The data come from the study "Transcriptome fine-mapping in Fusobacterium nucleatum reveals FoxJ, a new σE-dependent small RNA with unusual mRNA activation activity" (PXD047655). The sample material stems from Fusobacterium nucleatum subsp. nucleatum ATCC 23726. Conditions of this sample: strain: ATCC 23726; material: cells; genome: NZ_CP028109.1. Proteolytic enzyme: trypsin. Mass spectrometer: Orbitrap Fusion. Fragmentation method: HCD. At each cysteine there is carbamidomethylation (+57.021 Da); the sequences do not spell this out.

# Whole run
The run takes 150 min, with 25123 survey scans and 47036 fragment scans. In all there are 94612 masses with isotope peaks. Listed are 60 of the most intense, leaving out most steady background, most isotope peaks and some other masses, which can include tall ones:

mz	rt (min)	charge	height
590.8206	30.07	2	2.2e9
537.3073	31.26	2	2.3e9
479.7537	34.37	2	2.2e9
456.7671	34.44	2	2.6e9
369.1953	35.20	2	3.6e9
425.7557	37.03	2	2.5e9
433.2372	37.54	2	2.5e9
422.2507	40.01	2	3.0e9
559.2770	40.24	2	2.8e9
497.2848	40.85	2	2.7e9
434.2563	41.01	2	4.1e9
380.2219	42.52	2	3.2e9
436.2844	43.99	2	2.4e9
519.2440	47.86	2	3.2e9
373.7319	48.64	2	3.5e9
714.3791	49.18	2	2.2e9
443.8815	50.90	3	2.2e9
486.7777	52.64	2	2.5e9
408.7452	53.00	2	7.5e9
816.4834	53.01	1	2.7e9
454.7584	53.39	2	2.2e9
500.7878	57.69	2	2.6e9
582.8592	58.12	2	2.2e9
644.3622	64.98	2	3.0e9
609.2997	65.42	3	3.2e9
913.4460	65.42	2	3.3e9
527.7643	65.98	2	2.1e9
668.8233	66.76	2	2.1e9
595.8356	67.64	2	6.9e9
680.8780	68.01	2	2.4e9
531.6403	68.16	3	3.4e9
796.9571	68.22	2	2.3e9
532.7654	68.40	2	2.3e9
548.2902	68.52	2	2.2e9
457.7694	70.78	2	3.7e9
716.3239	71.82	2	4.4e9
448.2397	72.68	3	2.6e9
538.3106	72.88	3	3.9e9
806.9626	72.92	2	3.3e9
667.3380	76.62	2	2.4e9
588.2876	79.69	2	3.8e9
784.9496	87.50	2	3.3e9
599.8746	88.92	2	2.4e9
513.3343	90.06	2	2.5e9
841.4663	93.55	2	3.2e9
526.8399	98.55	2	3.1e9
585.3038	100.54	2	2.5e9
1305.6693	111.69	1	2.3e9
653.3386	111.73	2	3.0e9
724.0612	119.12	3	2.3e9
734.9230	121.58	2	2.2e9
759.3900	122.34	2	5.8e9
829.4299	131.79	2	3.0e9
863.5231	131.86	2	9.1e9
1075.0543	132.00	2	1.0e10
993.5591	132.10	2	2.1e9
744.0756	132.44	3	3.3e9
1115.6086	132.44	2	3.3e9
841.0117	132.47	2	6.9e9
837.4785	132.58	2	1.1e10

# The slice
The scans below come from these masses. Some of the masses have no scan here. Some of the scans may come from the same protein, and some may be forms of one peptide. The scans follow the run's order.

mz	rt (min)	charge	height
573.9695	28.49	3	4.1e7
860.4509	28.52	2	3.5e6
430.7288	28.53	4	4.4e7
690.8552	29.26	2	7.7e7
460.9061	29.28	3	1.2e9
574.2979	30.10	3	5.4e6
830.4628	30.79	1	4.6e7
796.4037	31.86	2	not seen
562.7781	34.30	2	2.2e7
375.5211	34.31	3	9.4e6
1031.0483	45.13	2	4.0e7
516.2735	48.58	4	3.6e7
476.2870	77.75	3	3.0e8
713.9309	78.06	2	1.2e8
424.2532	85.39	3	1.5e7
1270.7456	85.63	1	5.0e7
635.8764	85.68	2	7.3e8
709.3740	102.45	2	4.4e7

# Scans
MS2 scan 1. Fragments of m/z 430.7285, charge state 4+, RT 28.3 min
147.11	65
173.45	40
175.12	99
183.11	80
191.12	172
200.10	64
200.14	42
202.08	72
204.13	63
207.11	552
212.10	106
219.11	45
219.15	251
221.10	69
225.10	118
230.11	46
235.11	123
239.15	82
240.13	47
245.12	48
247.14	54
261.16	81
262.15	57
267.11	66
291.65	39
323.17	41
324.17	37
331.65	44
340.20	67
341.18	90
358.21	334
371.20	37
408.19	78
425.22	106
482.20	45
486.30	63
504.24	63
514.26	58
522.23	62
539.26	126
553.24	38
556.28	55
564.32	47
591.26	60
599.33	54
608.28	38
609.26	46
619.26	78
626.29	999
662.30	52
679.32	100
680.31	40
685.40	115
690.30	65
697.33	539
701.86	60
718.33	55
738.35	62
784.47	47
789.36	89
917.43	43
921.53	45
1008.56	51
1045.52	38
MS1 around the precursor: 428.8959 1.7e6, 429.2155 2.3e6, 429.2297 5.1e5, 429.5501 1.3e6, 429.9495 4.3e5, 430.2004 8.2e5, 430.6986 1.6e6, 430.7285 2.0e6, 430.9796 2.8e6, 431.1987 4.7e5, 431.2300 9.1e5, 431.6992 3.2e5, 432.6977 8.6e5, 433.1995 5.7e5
Peptide: VFAGAEHSHVAQKPNK, confident, 99%
Fragment annotation:
147.11	y1
261.16	y2
358.21	y3
486.30	y4
685.40	y6
784.47	y7
921.53	y8
1008.56	y9
701.86	y13^2+
247.14	b2
340.20	y3-H2O
341.18	y3-NH3
219.15	a2

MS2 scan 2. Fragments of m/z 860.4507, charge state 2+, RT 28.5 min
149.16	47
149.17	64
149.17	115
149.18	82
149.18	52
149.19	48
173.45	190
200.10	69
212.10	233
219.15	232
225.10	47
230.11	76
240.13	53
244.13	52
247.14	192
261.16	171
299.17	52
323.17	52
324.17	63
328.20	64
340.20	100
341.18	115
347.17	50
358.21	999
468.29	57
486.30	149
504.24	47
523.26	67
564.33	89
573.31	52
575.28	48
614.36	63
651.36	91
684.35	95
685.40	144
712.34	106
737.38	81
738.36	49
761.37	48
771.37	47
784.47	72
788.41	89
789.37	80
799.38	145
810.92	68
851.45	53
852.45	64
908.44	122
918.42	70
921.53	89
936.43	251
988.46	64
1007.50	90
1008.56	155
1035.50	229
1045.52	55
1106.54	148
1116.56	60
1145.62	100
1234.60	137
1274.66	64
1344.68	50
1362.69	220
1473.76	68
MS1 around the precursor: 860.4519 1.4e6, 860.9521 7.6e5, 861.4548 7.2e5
Same neutral mass as scan 1, in a different charge state and at about the same time. The peaks in common include scan 1's b2, y2, y3, y4, y6, y7, y8 and y9.
Peptide: VFAGAEHSHVAQKPNK, confident, 99%
Fragment annotation:
261.16	y2
358.21	y3
486.30	y4
614.36	y5
685.40	y6
784.47	y7
921.53	y8
1008.56	y9
1145.62	y10
573.31	y10^2+
1274.66	y11
1473.76	y14
737.38	y14^2+
810.92	y15^2+
247.14	b2
575.28	b6
712.34	b7
799.38	b8
936.43	b9
1035.50	b10
1106.54	b11
1234.60	b12
1362.69	b13
244.13	y2-NH3
340.20	y3-H2O
341.18	y3-NH3
468.29	y4-H2O
918.42	b9-H2O
1344.68	b13-H2O
219.15	a2
684.35	a7
908.44	a9
1007.50	a10
851.45	precursor-H2O^2+
200.10	internal AQ
212.10	internal PN
225.10	internal HS
299.17	internal VAQ
324.17	internal SHV
328.20	internal AQK
347.17	internal FAGA

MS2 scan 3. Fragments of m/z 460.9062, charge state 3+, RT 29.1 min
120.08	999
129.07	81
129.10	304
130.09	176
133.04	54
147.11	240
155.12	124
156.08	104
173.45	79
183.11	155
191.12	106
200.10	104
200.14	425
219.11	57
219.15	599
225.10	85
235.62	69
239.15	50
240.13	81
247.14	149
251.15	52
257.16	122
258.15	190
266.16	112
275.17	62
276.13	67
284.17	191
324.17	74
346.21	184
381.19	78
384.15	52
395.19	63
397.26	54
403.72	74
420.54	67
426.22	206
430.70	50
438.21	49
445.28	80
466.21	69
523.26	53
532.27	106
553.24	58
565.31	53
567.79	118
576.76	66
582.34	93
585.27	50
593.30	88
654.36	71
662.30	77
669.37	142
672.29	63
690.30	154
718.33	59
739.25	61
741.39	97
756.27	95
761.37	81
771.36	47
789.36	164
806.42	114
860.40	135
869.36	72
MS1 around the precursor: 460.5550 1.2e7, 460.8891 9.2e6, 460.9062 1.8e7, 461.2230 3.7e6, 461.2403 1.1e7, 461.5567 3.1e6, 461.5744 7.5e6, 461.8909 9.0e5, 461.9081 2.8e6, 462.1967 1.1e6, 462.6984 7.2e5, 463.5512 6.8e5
Against scan 1, the neutral mass is about 339.19 Da lighter. The peaks in common include that scan's b2 and y1. Shifted by that mass, divided by the ion's charge: that scan's y6 to 346.21 (y3 here), y7 to 445.28 (y4 here), y8 to 582.34 (y5 here), y9 to 669.37 (y6 here), y13^2+ to 532.27 (y10^2+ here).
Peptide: VFAGAEHSHVAQK, confident, 99%
Fragment annotation:
147.11	y1
275.17	y2
346.21	y3
445.28	y4
582.34	y5
669.37	y6
806.42	y7
403.72	y7^2+
532.27	y10^2+
567.79	y11^2+
247.14	b2
129.10	y1-H2O
130.09	y1-NH3
257.16	y2-H2O
258.15	y2-NH3
565.31	y5-NH3
523.26	y10-H2O^2+
219.15	a2
129.07	internal AG
191.12	internal FA-CO
200.10	internal AQ
219.11	internal FA
225.10	internal HS
276.13	internal FAG
324.17	internal SHV
120.08	imm F

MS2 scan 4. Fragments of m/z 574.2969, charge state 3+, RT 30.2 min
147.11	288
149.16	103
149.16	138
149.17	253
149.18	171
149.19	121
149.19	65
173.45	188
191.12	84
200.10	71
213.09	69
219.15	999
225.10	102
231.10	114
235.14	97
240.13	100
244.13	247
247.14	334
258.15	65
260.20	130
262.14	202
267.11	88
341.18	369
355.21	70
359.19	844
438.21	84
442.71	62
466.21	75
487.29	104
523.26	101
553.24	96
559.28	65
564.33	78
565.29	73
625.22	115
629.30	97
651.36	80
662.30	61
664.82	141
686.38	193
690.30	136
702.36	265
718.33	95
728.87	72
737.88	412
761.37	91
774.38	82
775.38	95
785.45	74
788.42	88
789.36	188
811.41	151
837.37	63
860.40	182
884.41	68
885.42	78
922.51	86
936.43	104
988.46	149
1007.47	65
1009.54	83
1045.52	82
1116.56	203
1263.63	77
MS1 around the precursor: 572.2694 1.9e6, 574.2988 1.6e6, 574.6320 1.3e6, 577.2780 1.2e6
Relative to scan 2, this peptide measures about 0.98 Da heavier. The peaks in common include that scan's b2 and b9. Moved by the same mass: that scan's y2 to 262.14, y3 to 359.19, y4 to 487.29, y6 to 686.38, y7 to 785.45.
Peptide: VFAGAEHSHVAQKPN(+0.98)K, confident, 99%
Fragment annotation:
147.11	y1
262.14	y2
359.19	y3
487.29	y4
686.38	y6
785.45	y7
922.51	y8
1009.54	y9
702.36	y13^2+
737.88	y14^2+
811.41	y15^2+
247.14	b2
936.43	b9
244.13	y2-H2O
341.18	y3-H2O
565.29	y10-NH3^2+
728.87	y14-H2O^2+
219.15	a2
200.10	internal AQ
213.09	internal PN(+0.98)
225.10	internal HS
267.11	internal EH

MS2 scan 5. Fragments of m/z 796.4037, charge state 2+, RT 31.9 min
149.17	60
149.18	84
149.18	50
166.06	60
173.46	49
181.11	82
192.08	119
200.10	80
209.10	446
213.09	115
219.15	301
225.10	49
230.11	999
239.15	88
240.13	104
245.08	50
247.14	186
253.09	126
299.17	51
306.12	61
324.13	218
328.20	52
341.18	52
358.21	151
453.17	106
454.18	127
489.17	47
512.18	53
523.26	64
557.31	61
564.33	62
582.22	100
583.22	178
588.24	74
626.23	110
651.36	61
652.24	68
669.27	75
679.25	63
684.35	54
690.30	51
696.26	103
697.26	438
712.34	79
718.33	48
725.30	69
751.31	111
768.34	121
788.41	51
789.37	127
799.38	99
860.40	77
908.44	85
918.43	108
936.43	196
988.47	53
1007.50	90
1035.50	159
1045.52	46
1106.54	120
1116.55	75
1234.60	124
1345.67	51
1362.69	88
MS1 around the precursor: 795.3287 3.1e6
Relative to scan 1, this peptide measures about 128.09 Da lighter. Recurring here: that scan's b2. Shifted by that mass: that scan's y3 to 230.11 (y2 here), y4 to 358.21 (y3 here), y6 to 557.31 (y5 here).
Peptide: VFAGAEHSHVAQKPN, confident, 99%
Fragment annotation:
230.11	y2
358.21	y3
557.31	y5
1345.67	y13
247.14	b2
712.34	b7
799.38	b8
936.43	b9
1035.50	b10
1106.54	b11
1234.60	b12
1362.69	b13
213.09	y2-NH3
341.18	y3-NH3
918.43	b9-H2O
219.15	a2
684.35	a7
908.44	a9
200.10	internal AGA
299.17	internal VAQ
328.20	internal AQK

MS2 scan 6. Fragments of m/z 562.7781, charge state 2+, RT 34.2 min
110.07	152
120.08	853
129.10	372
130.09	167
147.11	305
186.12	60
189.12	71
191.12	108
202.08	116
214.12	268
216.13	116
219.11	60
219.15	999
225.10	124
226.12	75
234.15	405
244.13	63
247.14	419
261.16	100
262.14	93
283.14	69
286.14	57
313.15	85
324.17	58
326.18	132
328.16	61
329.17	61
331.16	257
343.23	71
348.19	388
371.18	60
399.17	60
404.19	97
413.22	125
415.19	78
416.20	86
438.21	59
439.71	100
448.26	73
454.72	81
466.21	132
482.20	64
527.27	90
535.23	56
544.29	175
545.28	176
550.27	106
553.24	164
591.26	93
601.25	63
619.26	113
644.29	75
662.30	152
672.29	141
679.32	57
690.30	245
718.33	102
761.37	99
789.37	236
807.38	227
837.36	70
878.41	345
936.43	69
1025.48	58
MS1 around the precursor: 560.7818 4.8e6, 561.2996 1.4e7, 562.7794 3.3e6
Compared with scan 3, the neutral mass is about 256.16 Da lighter. Shared peaks include that scan's b2. Shifted by that mass, divided by the ion's charge: that scan's y4 to 189.12 (y2 here), y5 to 326.18 (y3 here), y6 to 413.22 (y4 here), y7 to 550.27 (y5 here), y10^2+ to 404.19 (y8^2+ here).
Peptide: VFAGAEHSHVA, confident, 99%
Fragment annotation:
189.12	y2
326.18	y3
413.22	y4
550.27	y5
679.32	y6
807.38	y8
404.19	y8^2+
878.41	y9
439.71	y9^2+
1025.48	y10
247.14	b2
936.43	b9
789.37	y8-H2O
219.15	a2
191.12	internal FA-CO
219.11	internal FA
225.10	internal HS
324.17	internal SHV
110.07	imm H
120.08	imm F

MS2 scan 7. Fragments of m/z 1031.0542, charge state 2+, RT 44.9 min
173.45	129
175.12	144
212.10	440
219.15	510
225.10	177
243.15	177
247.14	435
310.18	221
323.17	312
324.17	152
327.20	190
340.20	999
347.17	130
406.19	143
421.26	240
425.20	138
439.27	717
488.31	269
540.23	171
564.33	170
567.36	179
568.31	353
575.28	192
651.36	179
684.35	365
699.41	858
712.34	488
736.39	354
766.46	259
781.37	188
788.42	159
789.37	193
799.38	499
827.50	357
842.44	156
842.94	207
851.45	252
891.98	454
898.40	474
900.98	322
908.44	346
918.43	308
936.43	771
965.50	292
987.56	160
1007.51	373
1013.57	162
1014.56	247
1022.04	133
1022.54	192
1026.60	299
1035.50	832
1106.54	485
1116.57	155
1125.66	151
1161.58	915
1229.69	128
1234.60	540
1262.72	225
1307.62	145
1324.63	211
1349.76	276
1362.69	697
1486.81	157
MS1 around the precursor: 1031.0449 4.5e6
Compared with scan 2, the neutral mass is about 341.21 Da heavier. Recurring here: scan 2's b6, b7, b8, b9, b10, b11, b12 and b13. Shifted by that mass: scan 2's y3 to 699.41 (y6 here), y4 to 827.50 (y7 here), y6 to 1026.60 (y9 here), y7 to 1125.66 (y10 here), y8 to 1262.72 (y11 here).
Peptide: VFAGAEHSHVAQKPNKVEL, fairly confident, 90%
Fragment annotation:
488.31	y4
699.41	y6
827.50	y7
1026.60	y9
1125.66	y10
1262.72	y11
1349.76	y12
1486.81	y13
247.14	b2
575.28	b6
712.34	b7
799.38	b8
936.43	b9
1035.50	b10
1106.54	b11
1234.60	b12
1362.69	b13
851.45	b16^2+
900.98	b17^2+
965.50	b18^2+
781.37	b8-H2O
918.43	b9-H2O
842.44	b16-H2O^2+
842.94	b16-NH3^2+
891.98	b17-H2O^2+
219.15	a2
684.35	a7
908.44	a9
1007.51	a10
1022.04	precursor-H2O^2+
1022.54	precursor-NH3^2+
212.10	internal PN
225.10	internal HS
243.15	internal NK
324.17	internal SHV
340.20	internal KPN
347.17	internal FAGA
439.27	internal PNKV
568.31	internal PNKVE

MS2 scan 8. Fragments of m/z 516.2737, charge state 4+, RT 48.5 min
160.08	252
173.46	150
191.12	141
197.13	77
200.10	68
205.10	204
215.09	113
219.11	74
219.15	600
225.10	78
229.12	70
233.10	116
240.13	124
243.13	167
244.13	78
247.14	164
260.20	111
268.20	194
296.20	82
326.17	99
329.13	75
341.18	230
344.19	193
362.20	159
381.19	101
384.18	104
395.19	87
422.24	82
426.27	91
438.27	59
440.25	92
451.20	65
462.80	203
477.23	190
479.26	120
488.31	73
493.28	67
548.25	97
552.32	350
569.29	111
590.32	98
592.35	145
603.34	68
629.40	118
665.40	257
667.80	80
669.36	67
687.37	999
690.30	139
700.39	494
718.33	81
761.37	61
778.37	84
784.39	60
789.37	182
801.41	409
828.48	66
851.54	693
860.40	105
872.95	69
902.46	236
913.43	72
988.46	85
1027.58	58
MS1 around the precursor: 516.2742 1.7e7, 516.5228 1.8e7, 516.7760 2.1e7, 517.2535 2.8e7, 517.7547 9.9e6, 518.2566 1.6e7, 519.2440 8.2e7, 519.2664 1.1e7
Against scan 7, the neutral mass is about 0.97 Da heavier. Recurring here: scan 7's b2 and y4. Shifted by that mass: that scan's y6 to 700.39, y7 to 828.48, y9 to 1027.58.
Peptide: VFAGAEHSHVAQKPN(+0.98)KVEL, fairly confident, 90%
Fragment annotation:
488.31	y4
603.34	y5
700.39	y6
828.48	y7
1027.58	y9
872.95	y16^2+
247.14	b2
243.13	y2-H2O
219.15	a2

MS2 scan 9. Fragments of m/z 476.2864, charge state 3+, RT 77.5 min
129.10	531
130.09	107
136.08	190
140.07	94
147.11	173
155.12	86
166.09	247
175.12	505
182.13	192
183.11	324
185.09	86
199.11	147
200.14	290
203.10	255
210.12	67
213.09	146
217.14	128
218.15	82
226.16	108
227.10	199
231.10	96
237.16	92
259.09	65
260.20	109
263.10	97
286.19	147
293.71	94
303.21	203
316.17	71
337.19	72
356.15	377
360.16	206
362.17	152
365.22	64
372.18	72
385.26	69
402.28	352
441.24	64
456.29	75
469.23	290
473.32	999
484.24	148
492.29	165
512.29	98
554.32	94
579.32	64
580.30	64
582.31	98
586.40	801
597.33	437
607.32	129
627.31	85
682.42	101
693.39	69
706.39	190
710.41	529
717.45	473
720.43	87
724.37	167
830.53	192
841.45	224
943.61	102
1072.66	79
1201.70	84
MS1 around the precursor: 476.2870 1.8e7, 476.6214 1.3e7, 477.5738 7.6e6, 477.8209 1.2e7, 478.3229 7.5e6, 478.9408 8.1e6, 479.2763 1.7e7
Peptide: KPEELLMLAVKR, confident, 99%
Fragment annotation:
175.12	y1
303.21	y2
402.28	y3
473.32	y4
237.16	y4^2+
586.40	y5
293.71	y5^2+
717.45	y6
830.53	y7
943.61	y8
1072.66	y9
1201.70	y10
226.16	b2
484.24	b4
597.33	b5
710.41	b6
841.45	b7
286.19	y2-NH3
385.26	y3-NH3
456.29	y4-NH3
337.19	b3-H2O
579.32	b5-H2O
580.30	b5-NH3
693.39	b6-NH3
682.42	a6
199.11	internal PE-CO
227.10	internal PE
231.10	internal EE-CO
259.09	internal EE
316.17	internal MLA
356.15	internal PEE
372.18	internal EEL
469.23	internal PEEL
582.31	internal PEELL

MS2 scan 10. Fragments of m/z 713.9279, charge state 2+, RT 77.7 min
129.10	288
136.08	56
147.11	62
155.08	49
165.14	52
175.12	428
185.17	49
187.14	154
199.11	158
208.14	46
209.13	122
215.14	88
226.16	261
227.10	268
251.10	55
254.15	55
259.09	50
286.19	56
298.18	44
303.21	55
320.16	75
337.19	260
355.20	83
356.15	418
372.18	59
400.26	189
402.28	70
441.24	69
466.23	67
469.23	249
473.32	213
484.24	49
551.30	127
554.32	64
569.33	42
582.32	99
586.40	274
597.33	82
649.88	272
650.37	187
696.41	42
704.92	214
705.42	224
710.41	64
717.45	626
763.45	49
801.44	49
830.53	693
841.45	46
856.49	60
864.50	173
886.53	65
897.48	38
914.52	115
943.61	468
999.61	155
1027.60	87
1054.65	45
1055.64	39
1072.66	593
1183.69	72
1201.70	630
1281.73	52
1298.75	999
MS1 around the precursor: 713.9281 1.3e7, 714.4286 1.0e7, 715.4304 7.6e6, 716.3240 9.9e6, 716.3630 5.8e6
The same neutral mass as scan 9, in a different charge state and at about the same time. Recurring here: that scan's y3, y4, y5, y6, y7, y8, y9 and y10.
Peptide: KPEELLMLAVKR, confident, 99%
Fragment annotation:
175.12	y1
303.21	y2
402.28	y3
473.32	y4
586.40	y5
717.45	y6
830.53	y7
943.61	y8
1072.66	y9
1201.70	y10
1298.75	y11
649.88	y11^2+
226.16	b2
355.20	b3
484.24	b4
597.33	b5
710.41	b6
841.45	b7
286.19	y2-NH3
1054.65	y9-H2O
1055.64	y9-NH3
1183.69	y10-H2O
1281.73	y11-NH3
208.14	b2-H2O
209.13	b2-NH3
337.19	b3-H2O
466.23	b4-H2O
569.33	a5
704.92	precursor-H2O^2+
705.42	precursor-NH3^2+
199.11	internal PE-CO
227.10	internal PE
259.09	internal EE
356.15	internal PEE
372.18	internal EEL
469.23	internal PEEL
582.32	internal PEELL

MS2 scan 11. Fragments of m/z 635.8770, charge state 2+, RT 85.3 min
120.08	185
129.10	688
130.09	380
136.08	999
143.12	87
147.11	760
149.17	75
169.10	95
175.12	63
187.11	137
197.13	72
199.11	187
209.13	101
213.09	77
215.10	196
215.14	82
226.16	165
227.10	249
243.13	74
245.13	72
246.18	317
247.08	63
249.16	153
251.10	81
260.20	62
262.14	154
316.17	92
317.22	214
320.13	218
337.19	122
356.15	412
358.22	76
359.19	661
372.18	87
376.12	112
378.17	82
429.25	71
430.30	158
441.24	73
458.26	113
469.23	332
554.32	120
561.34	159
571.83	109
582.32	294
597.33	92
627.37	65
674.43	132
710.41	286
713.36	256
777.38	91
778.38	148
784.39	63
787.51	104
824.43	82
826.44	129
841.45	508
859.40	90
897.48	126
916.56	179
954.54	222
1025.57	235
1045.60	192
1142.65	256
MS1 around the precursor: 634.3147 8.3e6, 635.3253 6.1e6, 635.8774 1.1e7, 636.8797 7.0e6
Relative to scan 9, this peptide measures about 156.10 Da lighter. Recurring here: scan 9's b2, b5, b6 and b7. Moved by the same mass: scan 9's y2 to 147.11 (y1 here), y3 to 246.18 (y2 here), y4 to 317.22 (y3 here), y5 to 430.30 (y4 here), y6 to 561.34 (y5 here).
Peptide: KPEELLMLAVK, confident, 99%
Fragment annotation:
147.11	y1
246.18	y2
317.22	y3
430.30	y4
561.34	y5
674.43	y6
787.51	y7
916.56	y8
1045.60	y9
1142.65	y10
571.83	y10^2+
226.16	b2
597.33	b5
710.41	b6
841.45	b7
954.54	b8
1025.57	b9
129.10	y1-H2O
130.09	y1-NH3
209.13	b2-NH3
337.19	b3-H2O
824.43	b7-NH3
627.37	precursor-NH3^2+
316.17	internal MLA
356.15	internal PEE
358.22	internal LLM
372.18	internal EEL
429.25	internal LMLA
469.23	internal PEEL
582.32	internal PEELL
713.36	internal PEELLM
Probable second peptide in the scan: VDYIGFDVPDK, 2+, precursor 634.32. Ions: b2 215.10, y2 262.14, y3 359.19, b3 378.17, y4 458.26, y7 777.38

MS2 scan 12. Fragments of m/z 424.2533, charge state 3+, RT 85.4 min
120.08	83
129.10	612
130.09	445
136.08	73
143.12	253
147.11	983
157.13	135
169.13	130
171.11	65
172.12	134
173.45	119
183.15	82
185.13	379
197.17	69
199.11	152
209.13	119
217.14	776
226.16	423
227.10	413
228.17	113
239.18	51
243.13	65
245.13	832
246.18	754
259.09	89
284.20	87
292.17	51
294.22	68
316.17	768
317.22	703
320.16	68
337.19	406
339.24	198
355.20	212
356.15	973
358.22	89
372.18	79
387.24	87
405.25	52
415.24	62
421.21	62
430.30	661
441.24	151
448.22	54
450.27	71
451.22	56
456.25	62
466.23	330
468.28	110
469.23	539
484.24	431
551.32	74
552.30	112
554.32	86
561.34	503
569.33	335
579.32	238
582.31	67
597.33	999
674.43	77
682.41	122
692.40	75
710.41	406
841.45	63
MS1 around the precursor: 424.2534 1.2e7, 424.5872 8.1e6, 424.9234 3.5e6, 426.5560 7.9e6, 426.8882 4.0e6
The same neutral mass as scan 11, in a different charge state and at about the same time. Recurring here: scan 11's b6, b7, y1, y2, y3, y4, y5 and y6.
Peptide: KPEELLMLAVK, confident, 99%
Fragment annotation:
147.11	y1
246.18	y2
317.22	y3
430.30	y4
561.34	y5
674.43	y6
226.16	b2
355.20	b3
484.24	b4
597.33	b5
710.41	b6
841.45	b7
129.10	y1-H2O
130.09	y1-NH3
228.17	y2-H2O
450.27	y8-NH3^2+
209.13	b2-NH3
337.19	b3-H2O
466.23	b4-H2O
579.32	b5-H2O
692.40	b6-H2O
456.25	a4
569.33	a5
682.41	a6
143.12	internal AV-CO
157.13	internal LA-CO
171.11	internal AV
185.13	internal LA
199.11	internal PE-CO
217.14	internal LM-CO
227.10	internal PE
243.13	internal EL
245.13	internal LM
259.09	internal EE
284.20	internal LAV
316.17	internal MLA
356.15	internal PEE
358.22	internal LLM
372.18	internal EEL
415.24	internal MLAV
469.23	internal PEEL
582.31	internal PEELL

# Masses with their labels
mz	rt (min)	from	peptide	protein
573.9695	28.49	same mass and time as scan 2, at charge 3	VFAGAEHSHVAQKPNK	rplM
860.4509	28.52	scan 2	VFAGAEHSHVAQKPNK	rplM
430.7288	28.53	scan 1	VFAGAEHSHVAQKPNK	rplM
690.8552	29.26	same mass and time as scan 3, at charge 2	VFAGAEHSHVAQK	rplM
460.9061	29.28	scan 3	VFAGAEHSHVAQK	rplM
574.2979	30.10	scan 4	VFAGAEHSHVAQKPN(+0.98)K	rplM
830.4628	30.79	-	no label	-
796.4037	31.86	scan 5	VFAGAEHSHVAQKPN	rplM
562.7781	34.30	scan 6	VFAGAEHSHVA	rplM
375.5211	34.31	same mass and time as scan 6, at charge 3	VFAGAEHSHVA	rplM
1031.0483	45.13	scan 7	VFAGAEHSHVAQKPNKVEL	rplM
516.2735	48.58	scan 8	VFAGAEHSHVAQKPN(+0.98)KVEL	rplM
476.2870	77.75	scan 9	KPEELLMLAVKR	rplM
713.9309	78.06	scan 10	KPEELLMLAVKR	rplM
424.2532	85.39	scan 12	KPEELLMLAVK	rplM
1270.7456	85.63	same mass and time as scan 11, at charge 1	KPEELLMLAVK	rplM
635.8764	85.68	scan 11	KPEELLMLAVK	rplM
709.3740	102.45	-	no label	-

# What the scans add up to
- Scans 1, 2, 3, 4, 5, 6, 7, 8, 9, 10, 11 and 12: 7 peptides of Large ribosomal subunit protein uL13 (rplM, D5R9X0). These scans cover residues 98-109 and 126-144 of its 144 residues.